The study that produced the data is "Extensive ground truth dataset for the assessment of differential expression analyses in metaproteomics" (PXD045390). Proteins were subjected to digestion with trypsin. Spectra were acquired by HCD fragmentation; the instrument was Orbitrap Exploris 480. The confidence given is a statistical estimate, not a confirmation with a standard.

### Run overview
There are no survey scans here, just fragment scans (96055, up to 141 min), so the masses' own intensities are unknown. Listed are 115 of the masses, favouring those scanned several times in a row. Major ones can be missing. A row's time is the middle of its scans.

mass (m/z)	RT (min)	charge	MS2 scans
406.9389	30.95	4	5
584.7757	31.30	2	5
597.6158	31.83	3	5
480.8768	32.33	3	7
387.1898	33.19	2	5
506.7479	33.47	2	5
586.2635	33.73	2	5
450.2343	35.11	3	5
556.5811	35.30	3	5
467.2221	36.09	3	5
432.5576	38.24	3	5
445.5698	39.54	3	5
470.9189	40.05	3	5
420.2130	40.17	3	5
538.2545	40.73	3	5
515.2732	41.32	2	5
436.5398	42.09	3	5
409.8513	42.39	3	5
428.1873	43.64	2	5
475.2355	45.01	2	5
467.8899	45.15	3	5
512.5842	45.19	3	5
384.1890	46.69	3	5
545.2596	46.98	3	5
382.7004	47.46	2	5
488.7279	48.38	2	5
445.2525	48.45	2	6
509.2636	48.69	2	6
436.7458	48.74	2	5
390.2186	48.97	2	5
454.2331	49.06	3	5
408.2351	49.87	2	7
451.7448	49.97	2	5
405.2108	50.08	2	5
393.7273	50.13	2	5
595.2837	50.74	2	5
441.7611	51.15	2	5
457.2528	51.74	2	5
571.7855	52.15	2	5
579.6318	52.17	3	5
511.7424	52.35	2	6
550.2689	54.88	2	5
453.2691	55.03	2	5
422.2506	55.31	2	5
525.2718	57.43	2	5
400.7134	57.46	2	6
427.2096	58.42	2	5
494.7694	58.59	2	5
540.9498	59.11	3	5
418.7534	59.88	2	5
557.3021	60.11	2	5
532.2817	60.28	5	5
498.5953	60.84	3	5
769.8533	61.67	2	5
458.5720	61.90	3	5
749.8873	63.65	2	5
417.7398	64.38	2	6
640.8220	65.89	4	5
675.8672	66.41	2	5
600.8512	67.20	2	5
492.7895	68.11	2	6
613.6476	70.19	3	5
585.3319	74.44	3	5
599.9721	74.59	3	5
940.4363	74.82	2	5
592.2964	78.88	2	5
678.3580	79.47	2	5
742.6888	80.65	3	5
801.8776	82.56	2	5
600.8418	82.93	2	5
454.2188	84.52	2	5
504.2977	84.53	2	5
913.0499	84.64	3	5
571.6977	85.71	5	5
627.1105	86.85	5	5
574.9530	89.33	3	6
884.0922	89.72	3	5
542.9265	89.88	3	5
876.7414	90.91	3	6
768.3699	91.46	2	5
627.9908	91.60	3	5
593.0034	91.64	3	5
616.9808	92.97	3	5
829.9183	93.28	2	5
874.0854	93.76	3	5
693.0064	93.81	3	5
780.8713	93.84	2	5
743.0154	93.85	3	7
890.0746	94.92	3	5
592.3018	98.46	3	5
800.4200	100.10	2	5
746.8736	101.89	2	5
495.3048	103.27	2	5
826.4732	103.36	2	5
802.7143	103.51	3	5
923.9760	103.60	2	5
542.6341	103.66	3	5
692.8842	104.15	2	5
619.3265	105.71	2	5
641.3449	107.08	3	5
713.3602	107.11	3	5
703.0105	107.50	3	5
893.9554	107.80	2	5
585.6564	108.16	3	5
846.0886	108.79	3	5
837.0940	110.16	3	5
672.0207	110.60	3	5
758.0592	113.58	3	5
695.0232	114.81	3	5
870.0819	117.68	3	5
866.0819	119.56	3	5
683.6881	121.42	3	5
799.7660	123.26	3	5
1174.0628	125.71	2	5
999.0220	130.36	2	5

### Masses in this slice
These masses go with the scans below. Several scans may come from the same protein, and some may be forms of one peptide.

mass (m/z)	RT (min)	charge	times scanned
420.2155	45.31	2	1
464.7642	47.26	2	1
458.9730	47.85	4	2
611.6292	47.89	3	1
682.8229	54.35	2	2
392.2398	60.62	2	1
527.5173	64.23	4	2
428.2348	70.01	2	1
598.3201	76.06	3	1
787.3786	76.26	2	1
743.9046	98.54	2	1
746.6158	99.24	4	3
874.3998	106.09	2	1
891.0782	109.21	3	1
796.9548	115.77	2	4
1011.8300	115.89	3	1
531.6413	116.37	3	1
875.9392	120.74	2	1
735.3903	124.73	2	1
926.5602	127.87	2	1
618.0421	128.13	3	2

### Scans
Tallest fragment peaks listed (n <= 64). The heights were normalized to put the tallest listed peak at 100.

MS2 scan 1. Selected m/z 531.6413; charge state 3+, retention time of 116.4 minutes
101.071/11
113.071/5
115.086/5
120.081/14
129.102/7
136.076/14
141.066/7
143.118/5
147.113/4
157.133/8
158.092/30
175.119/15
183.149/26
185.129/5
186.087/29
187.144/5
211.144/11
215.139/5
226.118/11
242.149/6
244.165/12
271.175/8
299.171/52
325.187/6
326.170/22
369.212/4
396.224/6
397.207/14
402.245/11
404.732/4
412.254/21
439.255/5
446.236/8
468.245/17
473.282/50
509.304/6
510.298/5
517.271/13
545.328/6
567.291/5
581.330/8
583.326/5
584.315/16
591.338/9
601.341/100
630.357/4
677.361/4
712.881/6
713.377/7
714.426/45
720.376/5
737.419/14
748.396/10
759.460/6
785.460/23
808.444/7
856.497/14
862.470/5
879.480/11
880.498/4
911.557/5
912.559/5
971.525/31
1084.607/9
Leading candidate: NALLPIDAAIQANLR 0.99
Protein: RNA polymerase sigma factor RpoD (rpoD, Q1MDT7, Rhizobium johnstonii)
Fragment assignments: 101.071 is imm Q, 157.133 is AL-CO internal, 158.092 is a(2), 175.119 is y(1), 183.149 is LP-CO internal, 185.129 is AL internal, 186.087 is b(2), 211.144 is LP internal, 242.149 is IQ internal, 271.175 is a(3), 299.171 is b(3), 326.170 is PID internal, 397.207 is PIDA internal, 402.245 is y(3), 412.254 is b(4), 439.255 is LPID internal, 468.245 is PIDAA internal, 473.282 is y(4), 509.304 is b(5), 581.330 is PIDAAI internal, 584.315 is y(5)-NH3, 591.338 is y(11)^2, 601.341 is y(5), 714.426 is y(6), 737.419 is b(7), 785.460 is y(7), 856.497 is y(8), 862.470 is b(9)-NH3, 971.525 is y(9), 1084.607 is y(10)

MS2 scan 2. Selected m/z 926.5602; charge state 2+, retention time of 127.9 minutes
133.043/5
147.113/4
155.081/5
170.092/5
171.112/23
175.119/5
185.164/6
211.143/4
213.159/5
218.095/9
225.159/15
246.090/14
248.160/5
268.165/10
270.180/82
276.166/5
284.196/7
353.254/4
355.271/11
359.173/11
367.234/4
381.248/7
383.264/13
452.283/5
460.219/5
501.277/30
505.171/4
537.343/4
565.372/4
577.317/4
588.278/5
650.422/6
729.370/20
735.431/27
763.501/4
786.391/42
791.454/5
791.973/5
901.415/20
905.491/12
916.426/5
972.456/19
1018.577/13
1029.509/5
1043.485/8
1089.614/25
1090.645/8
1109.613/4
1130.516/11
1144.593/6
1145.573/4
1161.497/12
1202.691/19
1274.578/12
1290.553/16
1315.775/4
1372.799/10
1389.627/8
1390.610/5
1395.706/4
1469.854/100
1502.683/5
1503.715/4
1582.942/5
Leading candidate: VAVLPGLLALNTLSEITK 0.99
Protein: Polyphosphate kinase (ppk, Q1MIW6, Rhizobium johnstonii)
Fragment assignments: 147.113 is y(1), 155.081 is PG internal, 171.112 is b(2), 185.164 is VL-CO internal, 211.143 is LP internal, 213.159 is VL internal, 248.160 is y(2), 268.165 is LPG internal, 270.180 is b(3), 284.196 is AVL internal, 355.271 is a(4), 367.234 is VLPG internal, 381.248 is AVLP internal, 383.264 is b(4), 452.283 is PGLLA internal, 501.277 is y(9)-NH3^2, 537.343 is b(6), 565.372 is PGLLAL internal, 577.317 is y(5), 650.422 is b(7), 735.431 is y(14)^2, 763.501 is b(8), 791.454 is y(7), 791.973 is y(15)^2, 905.491 is y(8), 1018.577 is y(9), 1089.614 is y(10), 1202.691 is y(11), 1315.775 is y(12), 1372.799 is y(13), 1469.854 is y(14), 1582.942 is y(15)
Probable co-eluting peptide: NMITGAAQMDGAILVC[Carbamidomethyl]SAADGPMPQTR (3+, m/z 926.09): 175.119 is y(1), 246.090 is b(2), 276.166 is y(2), 359.173 is b(3), 460.219 is b(4), 588.278 is b(6), 729.370 is y(6), 786.391 is y(7), 901.415 is y(8), 972.456 is y(9), 1043.485 is y(10), 1130.516 is y(11), 1161.497 is b(12), 1274.578 is b(13), 1290.553 is y(12), 1389.627 is y(13)

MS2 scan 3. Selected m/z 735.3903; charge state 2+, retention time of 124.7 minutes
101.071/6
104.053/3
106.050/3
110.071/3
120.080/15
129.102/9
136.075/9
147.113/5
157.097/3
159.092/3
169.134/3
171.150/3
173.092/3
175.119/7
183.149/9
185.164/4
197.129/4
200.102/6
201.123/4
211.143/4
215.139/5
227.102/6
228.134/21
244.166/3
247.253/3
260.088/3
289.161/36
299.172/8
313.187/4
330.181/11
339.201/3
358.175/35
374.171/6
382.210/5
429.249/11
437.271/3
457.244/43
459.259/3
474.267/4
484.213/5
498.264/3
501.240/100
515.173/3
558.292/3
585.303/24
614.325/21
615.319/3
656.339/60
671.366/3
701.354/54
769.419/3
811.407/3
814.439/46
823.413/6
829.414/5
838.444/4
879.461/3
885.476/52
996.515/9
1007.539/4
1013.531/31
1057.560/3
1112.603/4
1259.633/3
Leading candidate: [Gln->pyro-Glu]-QFVVQALSIPDNR 0.99
Protein: Polyphosphate kinase (ppk, Q1MIW6, Rhizobium johnstonii)
Fragment assignments: 101.071 is imm Q, 120.080 is imm F, 175.119 is y(1), 183.149 is IP-CO internal, 200.102 is QA internal, 201.123 is LS internal, 211.143 is IP internal, 228.134 is VQ internal, 289.161 is y(2), 299.172 is VQA internal, 313.187 is QAL internal, 330.181 is a(3), 358.175 is b(3), 429.249 is a(4), 457.244 is b(4), 474.267 is FVVQ internal, 484.213 is y(4)-NH3, 498.264 is y(9)-H2O^2, 501.240 is y(4), 585.303 is b(5), 614.325 is y(5), 656.339 is b(6), 671.366 is y(12)-NH3^2, 701.354 is y(6), 769.419 is b(7), 814.439 is y(7), 838.444 is b(8)-H2O, 885.476 is y(8), 996.515 is y(9)-NH3, 1013.531 is y(9), 1112.603 is y(10)

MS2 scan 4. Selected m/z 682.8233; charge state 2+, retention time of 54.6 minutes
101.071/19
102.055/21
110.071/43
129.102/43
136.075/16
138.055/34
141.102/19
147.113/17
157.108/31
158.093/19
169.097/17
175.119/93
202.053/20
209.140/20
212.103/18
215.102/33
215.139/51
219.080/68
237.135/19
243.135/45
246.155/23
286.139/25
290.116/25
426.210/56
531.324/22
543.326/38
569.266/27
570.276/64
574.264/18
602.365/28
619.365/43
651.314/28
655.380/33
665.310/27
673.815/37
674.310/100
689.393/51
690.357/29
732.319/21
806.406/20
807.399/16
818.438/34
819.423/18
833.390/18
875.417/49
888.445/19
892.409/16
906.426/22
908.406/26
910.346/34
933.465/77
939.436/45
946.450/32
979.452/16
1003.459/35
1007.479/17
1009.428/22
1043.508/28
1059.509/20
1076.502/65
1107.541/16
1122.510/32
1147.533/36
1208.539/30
Leading candidate: IETDSEM[Oxidation]PASLR 0.90
Protein: Polyphosphate kinase (ppk, Q1MIW6, Rhizobium johnstonii)
Fragment assignments: 102.055 is imm E, 157.108 is y(1)-H2O, 158.093 is y(1)-NH3, 175.119 is y(1), 215.139 is a(2), 243.135 is b(2), 543.326 is y(5), 673.815 is prec-H2O^2, 674.310 is prec-NH3^2, 690.357 is y(6), 906.426 is y(8), 1003.459 is y(9)-H2O, 1122.510 is y(10)

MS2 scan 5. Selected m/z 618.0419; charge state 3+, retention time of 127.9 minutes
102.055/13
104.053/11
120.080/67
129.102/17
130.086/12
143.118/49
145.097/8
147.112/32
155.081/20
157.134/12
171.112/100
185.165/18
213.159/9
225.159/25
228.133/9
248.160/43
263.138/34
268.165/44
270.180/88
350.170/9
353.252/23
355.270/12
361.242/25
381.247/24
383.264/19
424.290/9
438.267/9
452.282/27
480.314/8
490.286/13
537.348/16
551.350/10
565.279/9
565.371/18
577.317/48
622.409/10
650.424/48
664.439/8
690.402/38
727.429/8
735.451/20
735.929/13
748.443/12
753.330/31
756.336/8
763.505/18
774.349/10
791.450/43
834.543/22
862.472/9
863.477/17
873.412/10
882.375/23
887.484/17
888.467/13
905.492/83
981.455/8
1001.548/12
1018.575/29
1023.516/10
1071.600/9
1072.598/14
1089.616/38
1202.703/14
Same neutral mass as scan 2, in a different charge state and at about the same time. Recurring here: that scan's y(1), y(2), y(5), y(7), y(8), y(9), y(10) and y(11).
Leading candidate: VAVLPGLLALNTLSEITK 0.99
Protein: Polyphosphate kinase (ppk, Q1MIW6, Rhizobium johnstonii)
Fragment assignments: 102.055 is imm E, 129.102 is y(1)-H2O, 130.086 is y(1)-NH3, 143.118 is a(2), 147.112 is y(1), 155.081 is PG internal, 171.112 is b(2), 185.165 is VL-CO internal, 213.159 is VL internal, 228.133 is LN internal, 248.160 is y(2), 268.165 is LPG internal, 270.180 is b(3), 355.270 is a(4), 361.242 is y(3), 381.247 is AVLP internal, 383.264 is b(4), 452.282 is PGLLA internal, 480.314 is b(5), 490.286 is y(4), 565.371 is PGLLAL internal, 577.317 is y(5), 650.424 is b(7), 690.402 is y(6), 763.505 is b(8), 791.450 is y(7), 834.543 is b(9), 887.484 is y(8)-H2O, 888.467 is y(8)-NH3, 905.492 is y(8), 1001.548 is y(9)-NH3, 1018.575 is y(9), 1071.600 is y(10)-H2O, 1089.616 is y(10), 1202.703 is y(11)
Probable co-eluting peptide: TAETELEVVEGMQFDR (3+, m/z 618.62): 753.330 is y(6), 774.349 is b(7), 873.412 is b(8), 882.375 is y(7)

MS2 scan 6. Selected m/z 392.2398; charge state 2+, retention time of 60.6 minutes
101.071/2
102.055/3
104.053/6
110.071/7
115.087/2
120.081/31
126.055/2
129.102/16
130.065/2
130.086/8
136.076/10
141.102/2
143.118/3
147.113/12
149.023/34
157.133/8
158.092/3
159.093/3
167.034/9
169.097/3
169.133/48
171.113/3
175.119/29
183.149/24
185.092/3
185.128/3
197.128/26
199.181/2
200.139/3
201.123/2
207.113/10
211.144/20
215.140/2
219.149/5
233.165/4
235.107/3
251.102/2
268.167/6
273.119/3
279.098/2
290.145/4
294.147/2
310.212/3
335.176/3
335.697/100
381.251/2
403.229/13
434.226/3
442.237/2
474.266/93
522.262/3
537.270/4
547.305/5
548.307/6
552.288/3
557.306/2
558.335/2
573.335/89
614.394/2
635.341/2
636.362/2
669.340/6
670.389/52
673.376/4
Leading candidate: LPVALDR 0.99
Protein: Polyphosphate kinase (ppk, Q1MIW6, Rhizobium johnstonii)
Fragment assignments: 143.118 is VA-CO internal, 157.133 is AL-CO internal, 158.092 is y(1)-NH3, 169.133 is PV-CO internal, 171.113 is VA internal, 175.119 is y(1), 183.149 is a(2), 185.128 is AL internal, 197.128 is PV internal, 211.144 is b(2), 268.167 is PVA internal, 273.119 is y(2)-NH3, 290.145 is y(2), 310.212 is b(3), 335.697 is y(6)^2, 381.251 is b(4), 403.229 is y(3), 474.266 is y(4), 573.335 is y(5), 670.389 is y(6)

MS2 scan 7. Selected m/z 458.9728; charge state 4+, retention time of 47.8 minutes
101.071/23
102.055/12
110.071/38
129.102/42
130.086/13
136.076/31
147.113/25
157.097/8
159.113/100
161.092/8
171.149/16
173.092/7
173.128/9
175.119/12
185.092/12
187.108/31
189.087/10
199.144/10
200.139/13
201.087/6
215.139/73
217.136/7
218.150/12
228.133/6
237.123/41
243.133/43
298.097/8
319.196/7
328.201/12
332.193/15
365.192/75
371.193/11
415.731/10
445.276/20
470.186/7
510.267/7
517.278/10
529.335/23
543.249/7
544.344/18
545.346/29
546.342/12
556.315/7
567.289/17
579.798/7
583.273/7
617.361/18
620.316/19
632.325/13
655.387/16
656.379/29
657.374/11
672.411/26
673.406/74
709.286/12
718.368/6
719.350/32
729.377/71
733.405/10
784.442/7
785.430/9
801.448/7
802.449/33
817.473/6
Leading candidate: TYC[Carbamidomethyl]HLGTGNYHPITAK 0.90
Protein: Polyphosphate kinase (ppk, Q1MIW6, Rhizobium johnstonii)
Fragment assignments: 110.071 is imm H, 129.102 is y(1)-H2O, 130.086 is y(1)-NH3, 136.076 is imm Y, 147.113 is y(1), 200.139 is y(2)-H2O, 218.150 is y(2), 237.123 is a(2), 319.196 is y(3), 529.335 is y(5), 579.798 is y(11)^2
Probable co-eluting peptide: LEQVLNAK (2+, m/z 457.77): 243.133 is b(2), 332.193 is y(3), 371.193 is b(3), 445.276 is y(4), 544.344 is y(5), 801.448 is y(7)

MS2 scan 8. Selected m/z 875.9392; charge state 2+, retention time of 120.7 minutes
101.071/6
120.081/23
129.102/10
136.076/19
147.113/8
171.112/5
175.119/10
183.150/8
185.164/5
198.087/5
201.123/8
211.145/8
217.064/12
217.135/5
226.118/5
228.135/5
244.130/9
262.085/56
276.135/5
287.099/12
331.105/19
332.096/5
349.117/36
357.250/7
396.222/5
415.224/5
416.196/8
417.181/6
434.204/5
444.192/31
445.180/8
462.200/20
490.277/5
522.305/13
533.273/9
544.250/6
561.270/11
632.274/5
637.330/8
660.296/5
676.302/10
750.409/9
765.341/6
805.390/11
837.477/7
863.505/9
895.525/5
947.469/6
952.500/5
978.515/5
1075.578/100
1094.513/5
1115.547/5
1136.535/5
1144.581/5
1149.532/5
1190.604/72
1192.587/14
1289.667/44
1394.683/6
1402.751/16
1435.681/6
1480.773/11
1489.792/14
Leading candidate: M[Oxidation]NSLVDPDIIDALYR 0.99
Protein: Polyphosphate kinase (ppk, Q1MIW6, Rhizobium johnstonii)
Fragment assignments: 136.076 is imm Y, 175.119 is y(1), 198.087 is b(2)-CH4SO, 201.123 is SL internal, 262.085 is b(2), 331.105 is b(3)-H2O, 332.096 is b(3)-NH3, 349.117 is b(3), 434.204 is a(4), 444.192 is b(4)-H2O, 445.180 is b(4)-NH3, 462.200 is b(4), 522.305 is y(4), 533.273 is a(5), 544.250 is b(5)-NH3, 561.270 is b(5), 637.330 is y(5), 676.302 is b(6), 750.409 is y(6), 863.505 is y(7), 978.515 is y(8), 1075.578 is y(9), 1190.604 is y(10), 1289.667 is y(11), 1402.751 is y(12), 1489.792 is y(13)

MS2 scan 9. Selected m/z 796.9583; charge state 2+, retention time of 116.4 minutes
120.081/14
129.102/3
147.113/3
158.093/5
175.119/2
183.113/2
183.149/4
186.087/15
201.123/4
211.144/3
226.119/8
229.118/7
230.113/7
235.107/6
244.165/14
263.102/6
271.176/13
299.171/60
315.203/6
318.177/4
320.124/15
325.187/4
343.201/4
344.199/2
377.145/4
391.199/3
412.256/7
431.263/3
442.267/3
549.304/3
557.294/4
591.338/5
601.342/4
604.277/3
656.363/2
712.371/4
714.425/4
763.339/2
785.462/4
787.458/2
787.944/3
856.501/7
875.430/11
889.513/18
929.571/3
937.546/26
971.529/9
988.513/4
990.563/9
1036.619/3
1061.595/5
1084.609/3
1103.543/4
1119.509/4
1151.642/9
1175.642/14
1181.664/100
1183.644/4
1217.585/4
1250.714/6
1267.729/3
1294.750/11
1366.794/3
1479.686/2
Same neutral mass as scan 1, at another charge and at about the same time. The peaks in common include that scan's y(1), y(5), y(6), y(7), y(8), y(9), y(10) and y(11)^2.
Leading candidate: NALLPIDAAIQANLR 0.99
Protein: RNA polymerase sigma factor RpoD (rpoD, Q1MDT7, Rhizobium johnstonii)
Fragment assignments: 158.093 is a(2), 175.119 is y(1), 183.149 is LP-CO internal, 186.087 is b(2), 211.144 is LP internal, 271.176 is a(3), 299.171 is b(3), 412.256 is b(4), 591.338 is y(11)^2, 601.342 is y(5), 714.425 is y(6), 785.462 is y(7), 856.501 is y(8), 971.529 is y(9), 1084.609 is y(10), 1181.664 is y(11), 1294.750 is y(12)
Probable co-eluting peptide: IDFNDIYYYAAPK (2+, m/z 796.89): 147.113 is y(1), 229.118 is b(2), 244.165 is y(2), 315.203 is y(3), 549.304 is y(5), 712.371 is y(6), 875.430 is y(7), 988.513 is y(8), 1103.543 is y(9), 1217.585 is y(10), 1479.686 is y(12)

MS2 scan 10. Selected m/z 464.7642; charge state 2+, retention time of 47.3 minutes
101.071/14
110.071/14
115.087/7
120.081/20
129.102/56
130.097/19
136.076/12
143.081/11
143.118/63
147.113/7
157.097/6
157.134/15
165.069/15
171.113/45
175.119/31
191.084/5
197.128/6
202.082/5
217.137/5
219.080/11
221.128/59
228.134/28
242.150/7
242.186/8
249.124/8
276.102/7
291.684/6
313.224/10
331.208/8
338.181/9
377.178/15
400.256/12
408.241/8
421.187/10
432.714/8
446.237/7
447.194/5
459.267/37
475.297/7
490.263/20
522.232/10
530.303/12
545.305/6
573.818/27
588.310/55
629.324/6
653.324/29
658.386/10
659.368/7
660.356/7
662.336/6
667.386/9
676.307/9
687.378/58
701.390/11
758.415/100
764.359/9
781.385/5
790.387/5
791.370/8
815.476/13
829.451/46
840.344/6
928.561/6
Leading candidate: VAGLEGQVR 0.99
Protein: Polyphosphate kinase (ppk, Q1MIW6, Rhizobium johnstonii)
Fragment assignments: 101.071 is imm Q, 143.118 is a(2), 171.113 is b(2), 175.119 is y(1), 228.134 is b(3), 242.150 is AGL internal, 459.267 is y(4), 588.310 is y(5), 701.390 is y(6), 758.415 is y(7), 829.451 is y(8)
Probable co-eluting peptide: M[Oxidation]QYLSDR (2+, m/z 464.71): 276.102 is b(2), 377.178 is y(3), 490.263 is y(4), 653.324 is y(5), 781.385 is y(6)

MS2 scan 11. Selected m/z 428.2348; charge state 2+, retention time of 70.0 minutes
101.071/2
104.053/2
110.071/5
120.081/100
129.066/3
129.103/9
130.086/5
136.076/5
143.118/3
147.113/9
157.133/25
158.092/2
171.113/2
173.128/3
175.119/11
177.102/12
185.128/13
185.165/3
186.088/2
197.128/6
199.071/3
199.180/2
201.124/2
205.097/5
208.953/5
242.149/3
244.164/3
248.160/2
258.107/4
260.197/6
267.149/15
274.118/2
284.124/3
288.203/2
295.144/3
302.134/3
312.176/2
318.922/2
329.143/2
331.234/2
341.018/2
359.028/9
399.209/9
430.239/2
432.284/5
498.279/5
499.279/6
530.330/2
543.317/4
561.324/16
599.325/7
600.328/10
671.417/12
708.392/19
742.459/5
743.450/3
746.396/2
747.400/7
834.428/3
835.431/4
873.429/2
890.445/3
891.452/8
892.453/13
Leading candidate: FFETALK 0.99
Protein: Polyphosphate kinase (ppk, Q1MIW6, Rhizobium johnstonii)
Fragment assignments: 120.081 is imm F, 129.103 is y(1)-H2O, 130.086 is y(1)-NH3, 147.113 is y(1), 260.197 is y(2), 267.149 is a(2), 284.124 is ETA-H2O internal, 295.144 is b(2), 302.134 is ETA internal, 331.234 is y(3), 432.284 is y(4), 543.317 is y(5)-H2O, 561.324 is y(5), 708.392 is y(6)
Probable co-eluting peptide: LAGFGSFTVSHR (3+, m/z 426.89): 175.119 is y(1), 185.128 is b(2), 242.149 is b(3), 312.176 is y(2), 399.209 is y(3), 498.279 is y(4), 599.325 is y(5), 746.396 is y(6), 890.445 is y(8)

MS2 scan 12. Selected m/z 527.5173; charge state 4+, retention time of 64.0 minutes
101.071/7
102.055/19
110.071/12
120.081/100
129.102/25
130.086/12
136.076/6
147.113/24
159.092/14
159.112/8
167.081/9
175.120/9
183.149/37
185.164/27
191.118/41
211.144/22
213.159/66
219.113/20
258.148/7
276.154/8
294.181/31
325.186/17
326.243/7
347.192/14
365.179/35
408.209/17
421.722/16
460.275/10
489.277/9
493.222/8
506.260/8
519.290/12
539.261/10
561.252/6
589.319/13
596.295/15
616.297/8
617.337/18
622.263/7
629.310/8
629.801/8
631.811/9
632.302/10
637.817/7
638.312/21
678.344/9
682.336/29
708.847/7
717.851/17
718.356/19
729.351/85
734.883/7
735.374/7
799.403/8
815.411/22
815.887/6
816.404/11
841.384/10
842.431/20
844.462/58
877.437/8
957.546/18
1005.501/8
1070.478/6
Leading candidate: QMLHEIGREPTPEELAEK 0.99
Protein: RNA polymerase sigma factor RpoD (rpoD, Q1MDT7, Rhizobium johnstonii)
Fragment assignments: 101.071 is a(1), 102.055 is imm E, 110.071 is imm H, 129.102 is y(1)-H2O, 130.086 is y(1)-NH3, 147.113 is y(1), 258.148 is y(2)-H2O, 276.154 is y(2), 347.192 is y(3), 408.209 is y(7)^2, 460.275 is y(4), 493.222 is b(4)-NH3, 539.261 is b(9)-NH3^2, 589.319 is y(5), 596.295 is b(10)^2, 622.263 is b(5)-NH3, 637.817 is b(11)-H2O^2, 638.312 is b(11)-NH3^2, 678.344 is y(12)^2, 718.356 is y(6), 734.883 is y(13)^2, 799.403 is y(14)^2, 815.411 is y(7), 815.887 is b(14)-NH3^2

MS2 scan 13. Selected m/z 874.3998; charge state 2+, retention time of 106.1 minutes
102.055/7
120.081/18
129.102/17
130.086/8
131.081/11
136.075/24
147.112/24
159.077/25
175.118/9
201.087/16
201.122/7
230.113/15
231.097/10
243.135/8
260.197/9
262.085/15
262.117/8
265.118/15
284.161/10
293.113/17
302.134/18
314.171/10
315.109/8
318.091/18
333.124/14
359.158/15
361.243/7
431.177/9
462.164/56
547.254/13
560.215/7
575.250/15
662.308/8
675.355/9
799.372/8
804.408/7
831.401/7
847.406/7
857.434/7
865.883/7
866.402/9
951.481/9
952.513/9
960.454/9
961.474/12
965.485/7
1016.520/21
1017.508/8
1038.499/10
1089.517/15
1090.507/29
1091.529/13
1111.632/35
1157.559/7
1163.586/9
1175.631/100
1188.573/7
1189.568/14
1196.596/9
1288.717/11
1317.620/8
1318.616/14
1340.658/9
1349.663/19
Leading candidate: DSDIEVEEEAEDLVR 0.90
Protein: Polyphosphate kinase (ppk, Q1MIW6, Rhizobium johnstonii)
Fragment assignments: 102.055 is imm E, 175.118 is y(1), 318.091 is b(3), 431.177 is b(4), 560.215 is b(5), 865.883 is prec-NH3^2, 960.454 is y(8), 1089.517 is y(9), 1188.573 is y(10), 1317.620 is y(11)

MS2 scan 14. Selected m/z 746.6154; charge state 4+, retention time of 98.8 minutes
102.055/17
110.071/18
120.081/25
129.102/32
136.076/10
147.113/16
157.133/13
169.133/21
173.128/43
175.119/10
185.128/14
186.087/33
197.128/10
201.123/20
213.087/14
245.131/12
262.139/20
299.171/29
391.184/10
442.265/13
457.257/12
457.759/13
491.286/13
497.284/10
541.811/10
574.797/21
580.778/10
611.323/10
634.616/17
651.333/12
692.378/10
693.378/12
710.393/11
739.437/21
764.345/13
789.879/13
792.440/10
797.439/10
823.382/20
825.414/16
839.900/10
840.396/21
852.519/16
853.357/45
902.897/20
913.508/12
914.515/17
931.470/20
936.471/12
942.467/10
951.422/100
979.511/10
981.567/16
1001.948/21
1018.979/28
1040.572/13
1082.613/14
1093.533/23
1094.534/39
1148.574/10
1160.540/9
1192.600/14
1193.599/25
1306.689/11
Leading candidate: IAKEPISLETPVGDEEDSHLGDFIEDK 0.99
Protein: RNA polymerase sigma factor RpoD (rpoD, Q1MDT7, Rhizobium johnstonii)
Fragment assignments: 102.055 is imm E, 110.071 is imm H, 120.081 is imm F, 129.102 is y(1)-H2O, 147.113 is y(1), 157.133 is a(2), 169.133 is PV-CO internal, 173.128 is IS-CO internal, 185.128 is b(2), 197.128 is PV internal, 201.123 is IS internal, 262.139 is y(2), 391.184 is y(3), 442.265 is b(4), 491.286 is b(9)^2, 541.811 is b(10)^2, 580.778 is y(10)^2, 634.616 is y(17)^3, 651.333 is y(5), 739.437 is b(7), 823.382 is y(7), 852.519 is b(8), 853.357 is y(15)^2, 902.897 is y(16)^2, 936.471 is y(8), 951.422 is y(17)^2, 981.567 is b(9), 1001.948 is y(18)^2, 1082.613 is b(10), 1160.540 is y(10)

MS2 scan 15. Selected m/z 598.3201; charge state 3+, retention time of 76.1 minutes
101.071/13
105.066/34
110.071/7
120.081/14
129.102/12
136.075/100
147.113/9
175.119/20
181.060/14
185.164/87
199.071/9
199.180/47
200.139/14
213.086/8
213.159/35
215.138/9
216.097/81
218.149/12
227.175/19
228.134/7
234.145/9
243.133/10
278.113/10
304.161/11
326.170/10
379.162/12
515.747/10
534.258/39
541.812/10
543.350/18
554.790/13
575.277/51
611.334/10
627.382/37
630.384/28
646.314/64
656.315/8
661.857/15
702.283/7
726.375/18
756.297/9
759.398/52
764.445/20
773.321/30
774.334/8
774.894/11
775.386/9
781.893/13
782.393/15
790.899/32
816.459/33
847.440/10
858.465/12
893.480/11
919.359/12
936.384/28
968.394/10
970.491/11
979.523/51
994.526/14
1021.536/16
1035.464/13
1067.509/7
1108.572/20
Leading candidate: VLEETLNTEHPLLER 0.99
Protein: Polyphosphate kinase (ppk, Q1MIW6, Rhizobium johnstonii)
Fragment assignments: 110.071 is imm H, 175.119 is y(1), 185.164 is a(2), 213.159 is b(2), 304.161 is y(2), 554.790 is y(9)^2, 575.277 is b(10)-NH3^2, 611.334 is y(10)^2, 627.382 is y(5), 661.857 is y(11)^2, 726.375 is y(12)^2, 764.445 is y(6), 781.893 is y(13)-H2O^2, 782.393 is b(7)-NH3, 790.899 is y(13)^2, 847.440 is y(14)^2, 893.480 is y(7), 994.526 is y(8), 1108.572 is y(9)
Probable co-eluting peptide: NLC[Carbamidomethyl]EQGAYVLAGNADAK (3+, m/z 598.62): 147.113 is y(1), 218.149 is y(2), 228.134 is b(2), 646.314 is y(7), 702.283 is b(6), 759.398 is y(8), 773.321 is b(7), 858.465 is y(9), 936.384 is b(8), 1021.536 is y(10)

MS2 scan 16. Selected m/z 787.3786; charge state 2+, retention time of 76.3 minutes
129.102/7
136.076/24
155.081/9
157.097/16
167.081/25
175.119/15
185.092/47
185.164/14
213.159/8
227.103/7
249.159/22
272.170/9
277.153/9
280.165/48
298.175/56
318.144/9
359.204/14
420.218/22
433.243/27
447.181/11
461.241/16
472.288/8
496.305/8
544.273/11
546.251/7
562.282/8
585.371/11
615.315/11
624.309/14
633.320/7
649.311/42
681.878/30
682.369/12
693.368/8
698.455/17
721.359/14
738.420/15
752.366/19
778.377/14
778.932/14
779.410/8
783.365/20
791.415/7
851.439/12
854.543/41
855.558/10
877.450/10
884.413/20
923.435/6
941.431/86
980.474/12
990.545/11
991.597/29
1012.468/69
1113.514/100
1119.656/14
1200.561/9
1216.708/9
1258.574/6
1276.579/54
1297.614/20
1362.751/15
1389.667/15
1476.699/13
Leading candidate: LYPGYEVQGSGTFR 0.85; else anything else 0.15
Protein: Polyphosphate kinase (ppk, Q1MIW6, Rhizobium johnstonii)
Fragment assignments: 136.076 is imm Y, 175.119 is y(1), 249.159 is a(2), 277.153 is b(2), 624.309 is y(6), 649.311 is y(12)^2, 752.366 is y(7), 778.377 is prec-H2O^2, 851.439 is y(8), 980.474 is y(9), 1200.561 is y(11), 1297.614 is y(12)
Probable co-eluting peptide: VLGGEGAHGVIILSPR (2+, m/z 787.95): 213.159 is b(2), 272.170 is y(2), 359.204 is y(3), 472.288 is y(4), 585.371 is y(5), 698.455 is y(6), 721.359 is b(8), 854.543 is y(8), 877.450 is b(10), 991.597 is y(9), 1119.656 is y(11), 1216.708 is b(13), 1362.751 is y(14)

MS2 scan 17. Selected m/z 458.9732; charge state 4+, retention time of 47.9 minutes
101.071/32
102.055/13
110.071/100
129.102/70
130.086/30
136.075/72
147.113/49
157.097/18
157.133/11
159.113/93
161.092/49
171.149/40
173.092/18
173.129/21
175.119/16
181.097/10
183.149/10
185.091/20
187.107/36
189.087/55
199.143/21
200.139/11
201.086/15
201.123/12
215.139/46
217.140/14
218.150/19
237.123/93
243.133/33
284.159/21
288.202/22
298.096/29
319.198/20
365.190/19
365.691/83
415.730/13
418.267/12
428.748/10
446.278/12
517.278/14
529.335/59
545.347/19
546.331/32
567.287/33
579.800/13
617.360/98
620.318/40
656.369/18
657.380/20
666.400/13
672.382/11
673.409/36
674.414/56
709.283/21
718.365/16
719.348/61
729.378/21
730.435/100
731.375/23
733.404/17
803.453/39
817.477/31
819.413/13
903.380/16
The same precursor as scan 7 and at about the same time. The peaks in common include that scan's y(1), y(2), y(3), y(5) and y(11)^2.
Leading candidate: TYC[Carbamidomethyl]HLGTGNYHPITAK 0.90
Protein: Polyphosphate kinase (ppk, Q1MIW6, Rhizobium johnstonii)
Fragment assignments: 110.071 is imm H, 129.102 is y(1)-H2O, 130.086 is y(1)-NH3, 136.075 is imm Y, 147.113 is y(1), 200.139 is y(2)-H2O, 201.123 is y(2)-NH3, 218.150 is y(2), 237.123 is a(2), 319.198 is y(3), 529.335 is y(5), 579.800 is y(11)^2, 666.400 is y(6)

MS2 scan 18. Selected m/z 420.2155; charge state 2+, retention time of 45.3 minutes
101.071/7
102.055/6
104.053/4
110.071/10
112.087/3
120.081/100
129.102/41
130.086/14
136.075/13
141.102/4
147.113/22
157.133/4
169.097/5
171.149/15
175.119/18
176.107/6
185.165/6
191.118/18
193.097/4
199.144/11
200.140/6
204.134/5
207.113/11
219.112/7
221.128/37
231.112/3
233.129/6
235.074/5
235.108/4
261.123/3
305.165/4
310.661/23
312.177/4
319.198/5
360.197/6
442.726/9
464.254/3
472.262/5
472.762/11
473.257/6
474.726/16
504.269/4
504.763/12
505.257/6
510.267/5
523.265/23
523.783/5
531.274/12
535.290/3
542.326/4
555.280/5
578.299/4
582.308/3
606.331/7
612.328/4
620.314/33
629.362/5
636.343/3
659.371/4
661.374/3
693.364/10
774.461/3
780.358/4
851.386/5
Leading candidate: FAPYNAR as its M+1 isotope 0.85; else anything else 0.15
Protein: Polyphosphate kinase (ppk, Q1MIW6, Rhizobium johnstonii)
Fragment assignments: 112.087 is imm R-NH3, 120.081 is imm F, 136.075 is imm Y, 175.119 is y(1), 191.118 is a(2), 219.112 is b(2), 310.661 is y(5)^2, 360.197 is y(3), 523.265 is y(4), 620.314 is y(5)

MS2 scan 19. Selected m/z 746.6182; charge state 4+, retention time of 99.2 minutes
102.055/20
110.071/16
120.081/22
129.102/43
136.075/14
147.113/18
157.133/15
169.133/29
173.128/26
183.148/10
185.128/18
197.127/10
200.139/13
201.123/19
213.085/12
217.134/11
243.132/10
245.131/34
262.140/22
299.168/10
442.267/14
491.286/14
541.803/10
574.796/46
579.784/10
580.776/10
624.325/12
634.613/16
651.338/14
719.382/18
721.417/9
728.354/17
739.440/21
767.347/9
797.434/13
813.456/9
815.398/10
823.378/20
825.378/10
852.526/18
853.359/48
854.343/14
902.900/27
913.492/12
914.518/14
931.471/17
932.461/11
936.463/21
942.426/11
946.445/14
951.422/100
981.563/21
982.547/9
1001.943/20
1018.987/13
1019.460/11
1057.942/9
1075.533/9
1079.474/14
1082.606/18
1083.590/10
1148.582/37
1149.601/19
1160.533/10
The same precursor as scan 14 and at about the same time. The peaks in common include scan 14's y(7), y(8), y(10)^2, y(15)^2, y(16)^2, y(17)^2, y(17)^3 and y(18)^2.
Leading candidate: IAKEPISLETPVGDEEDSHLGDFIEDK 0.99
Protein: RNA polymerase sigma factor RpoD (rpoD, Q1MDT7, Rhizobium johnstonii)
Fragment assignments: 102.055 is imm E, 110.071 is imm H, 120.081 is imm F, 129.102 is y(1)-H2O, 147.113 is y(1), 157.133 is a(2), 169.133 is PV-CO internal, 173.128 is IS-CO internal, 185.128 is b(2), 197.127 is PV internal, 200.139 is AK internal, 201.123 is IS internal, 243.132 is LE internal, 262.140 is y(2), 442.267 is b(4), 491.286 is b(9)^2, 541.803 is b(10)^2, 580.776 is y(10)^2, 634.613 is y(17)^3, 651.338 is y(5), 721.417 is b(7)-H2O, 739.440 is b(7), 767.347 is y(13)^2, 823.378 is y(7), 852.526 is b(8), 853.359 is y(15)^2, 902.900 is y(16)^2, 936.463 is y(8), 942.426 is y(17)-H2O^2, 946.445 is b(26)^3, 951.422 is y(17)^2, 981.563 is b(9), 1001.943 is y(18)^2, 1057.942 is y(19)-NH3^2, 1082.606 is b(10)

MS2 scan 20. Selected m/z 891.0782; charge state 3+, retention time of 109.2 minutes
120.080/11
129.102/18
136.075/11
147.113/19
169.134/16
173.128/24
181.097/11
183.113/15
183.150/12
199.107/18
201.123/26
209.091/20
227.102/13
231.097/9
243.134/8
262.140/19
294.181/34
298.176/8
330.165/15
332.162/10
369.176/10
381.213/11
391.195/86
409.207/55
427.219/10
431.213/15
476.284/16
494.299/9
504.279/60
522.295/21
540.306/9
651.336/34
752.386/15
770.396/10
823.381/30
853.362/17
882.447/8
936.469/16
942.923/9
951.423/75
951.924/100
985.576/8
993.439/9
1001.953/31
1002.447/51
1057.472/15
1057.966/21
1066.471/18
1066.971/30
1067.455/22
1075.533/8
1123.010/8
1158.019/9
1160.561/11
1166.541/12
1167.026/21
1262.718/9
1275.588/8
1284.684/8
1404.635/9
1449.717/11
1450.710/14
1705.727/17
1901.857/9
Compared with scan 14, the neutral mass is about 312.22 Da lighter. Recurring here: scan 14's y(2), y(5), y(7), y(8), y(10), y(15)^2, y(17)^2 and y(18)^2. Shifted by that mass: that scan's b(7) to 427.219 (b(4) here), b(8) to 540.306 (b(5) here), b(10) to 770.396 (b(7) here).
Leading candidate: EPISLETPVGDEEDSHLGDFIEDK 0.99
Protein: RNA polymerase sigma factor RpoD (rpoD, Q1MDT7, Rhizobium johnstonii)
Fragment assignments: 120.080 is imm F, 129.102 is y(1)-H2O, 147.113 is y(1), 173.128 is IS-CO internal, 183.113 is IS-H2O internal, 199.107 is a(2), 201.123 is IS internal, 209.091 is b(2)-H2O, 227.102 is b(2), 231.097 is ET internal, 243.134 is LE internal, 262.140 is y(2), 298.176 is PIS internal, 330.165 is SLE internal, 369.176 is PVGD internal, 409.207 is b(4)-H2O, 427.219 is b(4), 431.213 is SLET internal, 522.295 is b(5)-H2O, 540.306 is b(5), 651.336 is y(5), 752.386 is b(7)-H2O, 770.396 is b(7), 823.381 is y(7), 853.362 is y(15)^2, 936.469 is y(8), 942.923 is y(17)-NH3^2, 951.423 is y(17)^2, 951.924 is y(17)^2+i, 993.439 is y(18)-NH3^2, 1001.953 is y(18)^2, 1002.447 is y(18)^2+i, 1057.472 is y(19)-H2O^2, 1057.966 is y(19)-NH3^2, 1066.471 is y(19)^2, 1066.971 is y(19)^2+i, 1123.010 is y(20)^2, 1158.019 is y(21)-NH3^2, 1160.561 is y(10), 1166.541 is y(21)^2, 1275.588 is y(11), 1404.635 is y(12), 1705.727 is y(15), 1901.857 is y(17)

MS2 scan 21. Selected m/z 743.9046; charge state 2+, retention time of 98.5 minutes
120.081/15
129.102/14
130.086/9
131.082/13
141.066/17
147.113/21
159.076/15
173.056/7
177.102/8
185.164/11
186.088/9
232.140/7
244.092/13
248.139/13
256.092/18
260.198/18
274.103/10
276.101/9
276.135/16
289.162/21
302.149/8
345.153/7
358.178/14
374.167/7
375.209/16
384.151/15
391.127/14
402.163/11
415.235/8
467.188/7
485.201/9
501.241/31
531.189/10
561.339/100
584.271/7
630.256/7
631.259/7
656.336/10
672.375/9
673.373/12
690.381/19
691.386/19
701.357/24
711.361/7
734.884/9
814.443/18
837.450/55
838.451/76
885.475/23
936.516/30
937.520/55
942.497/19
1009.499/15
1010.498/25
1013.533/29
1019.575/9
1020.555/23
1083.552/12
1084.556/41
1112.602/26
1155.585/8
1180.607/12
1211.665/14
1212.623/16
Against scan 3, the neutral mass is about 17.03 Da heavier. Recurring here: scan 3's y(2), y(4), y(6), y(7), y(8), y(9) and y(10). Moved by the same mass: that scan's b(3) to 375.209, b(6) to 673.373.
Leading candidate: QFVVQALSIPDNR 0.99
Protein: Polyphosphate kinase (ppk, Q1MIW6, Rhizobium johnstonii)
Fragment assignments: 120.081 is imm F, 248.139 is a(2), 276.135 is b(2), 289.162 is y(2), 358.178 is b(3)-NH3, 375.209 is b(3), 501.241 is y(4), 656.336 is b(6)-NH3, 673.373 is b(6), 701.357 is y(6), 734.884 is prec-H2O^2, 814.443 is y(7), 885.475 is y(8), 1013.533 is y(9), 1112.602 is y(10), 1211.665 is y(11)
Probable co-eluting peptide: GTDGAM[Oxidation]VFEPGFLK (2+, m/z 742.86): 147.113 is y(1), 159.076 is b(2), 260.198 is y(2), 274.103 is b(3), 402.163 is b(5), 561.339 is y(5), 690.381 is y(6), 837.450 is y(7), 936.516 is y(8), 1083.552 is y(9)

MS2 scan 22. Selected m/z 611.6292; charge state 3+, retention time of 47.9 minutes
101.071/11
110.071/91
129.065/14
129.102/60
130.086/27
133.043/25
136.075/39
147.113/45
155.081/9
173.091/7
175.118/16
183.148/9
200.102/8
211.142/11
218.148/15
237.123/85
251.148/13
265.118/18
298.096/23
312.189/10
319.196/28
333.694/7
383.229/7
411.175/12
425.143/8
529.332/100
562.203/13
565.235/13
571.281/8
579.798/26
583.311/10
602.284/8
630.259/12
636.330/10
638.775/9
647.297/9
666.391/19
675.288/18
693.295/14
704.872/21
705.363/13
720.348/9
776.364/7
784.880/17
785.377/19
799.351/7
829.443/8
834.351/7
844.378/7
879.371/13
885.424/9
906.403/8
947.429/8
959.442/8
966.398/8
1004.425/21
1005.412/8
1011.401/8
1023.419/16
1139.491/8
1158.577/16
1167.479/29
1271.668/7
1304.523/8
The same neutral mass as scan 17, in a different charge state and at about the same time. Recurring here: scan 17's y(1), y(2), y(3), y(5), y(6) and y(11)^2.
Leading candidate: TYC[Carbamidomethyl]HLGTGNYHPITAK 0.99
Protein: Polyphosphate kinase (ppk, Q1MIW6, Rhizobium johnstonii)
Fragment assignments: 110.071 is imm H, 129.102 is y(1)-H2O, 130.086 is y(1)-NH3, 133.043 is imm C(cam), 136.075 is imm Y, 147.113 is y(1), 155.081 is TA-H2O internal, 173.091 is TA internal, 183.148 is PI-CO internal, 211.142 is PI internal, 218.148 is y(2), 237.123 is a(2), 251.148 is HL internal, 265.118 is b(2), 298.096 is C[Carbamidomethyl]H internal, 312.189 is PIT internal, 319.196 is y(3), 333.694 is y(6)^2, 383.229 is PITA internal, 411.175 is C[Carbamidomethyl]HL internal, 425.143 is b(3), 529.332 is y(5), 562.203 is b(4), 571.281 is y(11)-NH3^2, 579.798 is y(11)^2, 636.330 is y(12)^2, 647.297 is a(5), 666.391 is y(6), 675.288 is b(5), 704.872 is y(13)^2, 776.364 is y(14)-NH3^2, 784.880 is y(14)^2, 785.377 is y(14)^2+i, 799.351 is b(14)-H2O^2, 829.443 is y(7), 1004.425 is b(9), 1139.491 is a(10), 1158.577 is y(11), 1167.479 is b(10), 1271.668 is y(12), 1304.523 is b(11)

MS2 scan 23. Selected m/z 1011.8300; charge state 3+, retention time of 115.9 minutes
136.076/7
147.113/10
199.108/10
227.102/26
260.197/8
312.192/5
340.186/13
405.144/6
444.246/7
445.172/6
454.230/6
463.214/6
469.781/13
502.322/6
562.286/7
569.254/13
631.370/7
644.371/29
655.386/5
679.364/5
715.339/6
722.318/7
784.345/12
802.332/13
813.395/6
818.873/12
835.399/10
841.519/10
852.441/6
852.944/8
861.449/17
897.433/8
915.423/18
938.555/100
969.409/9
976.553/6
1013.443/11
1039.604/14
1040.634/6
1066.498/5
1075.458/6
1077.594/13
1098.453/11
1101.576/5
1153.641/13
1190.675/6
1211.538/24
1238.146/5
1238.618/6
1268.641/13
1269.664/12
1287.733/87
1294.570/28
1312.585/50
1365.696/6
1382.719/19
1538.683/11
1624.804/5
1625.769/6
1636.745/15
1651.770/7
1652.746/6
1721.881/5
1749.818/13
Leading candidate: MDSAVAEHQELTPEINDNTPPLEELLK 0.99
Protein: Polyphosphate kinase (ppk, Q1MIW6, Rhizobium johnstonii)
Fragment assignments: 147.113 is y(1), 199.108 is TP internal, 227.102 is PE internal, 260.197 is y(2), 312.192 is LTP internal, 340.186 is PEI internal, 405.144 is b(4), 445.172 is NDNT internal, 454.230 is PEIN internal, 469.781 is y(8)^2, 502.322 is y(4), 569.254 is PEIND internal, 631.370 is y(5), 679.364 is PPLEEL internal, 852.441 is y(15)-H2O^2, 852.944 is y(15)-NH3^2, 861.449 is y(15)^2, 938.555 is y(8), 969.409 is b(9), 1039.604 is y(9), 1098.453 is b(10), 1153.641 is y(10), 1211.538 is b(11), 1294.570 is b(12)-H2O, 1312.585 is b(12), 1365.696 is y(12)-NH3, 1382.719 is y(12), 1538.683 is b(14), 1651.770 is b(15)

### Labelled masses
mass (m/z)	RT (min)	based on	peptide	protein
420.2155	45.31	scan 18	FAPYNAR as its M+1 isotope	ppk
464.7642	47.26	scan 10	VAGLEGQVR	ppk
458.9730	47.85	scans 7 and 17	TYC[Carbamidomethyl]HLGTGNYHPITAK	ppk
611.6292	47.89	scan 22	TYC[Carbamidomethyl]HLGTGNYHPITAK	ppk
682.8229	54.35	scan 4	IETDSEM[Oxidation]PASLR	ppk
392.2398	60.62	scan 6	LPVALDR	ppk
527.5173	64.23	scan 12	QMLHEIGREPTPEELAEK	rpoD
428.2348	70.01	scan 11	FFETALK	ppk
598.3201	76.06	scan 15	VLEETLNTEHPLLER	ppk
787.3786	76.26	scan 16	LYPGYEVQGSGTFR	ppk
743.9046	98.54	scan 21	QFVVQALSIPDNR	ppk
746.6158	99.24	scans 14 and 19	IAKEPISLETPVGDEEDSHLGDFIEDK	rpoD
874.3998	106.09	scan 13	DSDIEVEEEAEDLVR	ppk
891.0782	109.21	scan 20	EPISLETPVGDEEDSHLGDFIEDK	rpoD
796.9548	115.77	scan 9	NALLPIDAAIQANLR	rpoD
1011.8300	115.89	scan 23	MDSAVAEHQELTPEINDNTPPLEELLK	ppk
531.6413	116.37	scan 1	NALLPIDAAIQANLR	rpoD
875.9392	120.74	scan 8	M[Oxidation]NSLVDPDIIDALYR	ppk
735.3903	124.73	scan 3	[Gln->pyro-Glu]-QFVVQALSIPDNR	ppk
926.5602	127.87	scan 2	VAVLPGLLALNTLSEITK	ppk
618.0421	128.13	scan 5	VAVLPGLLALNTLSEITK	ppk

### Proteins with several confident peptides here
- Scans 1, 9, 12, 14, 19 and 20: 4 peptides of RNA polymerase sigma factor RpoD (rpoD, Q1MDT7, Rhizobium johnstonii). These scans cover residues 541-558 and 572-613 of its 685 residues.
- Scans 2, 3, 4, 5, 6, 7, 8, 10, 11, 13, 15, 16, 17, 18, 21, 22 and 23: 13 peptides of Polyphosphate kinase (ppk, Q1MIW6, Rhizobium johnstonii). These scans cover residues 1-27, 46-60, 79-87, 202-208, 235-248, 252-273, 283-325, 333-339, 470-485 and 556-570 of its 734 residues.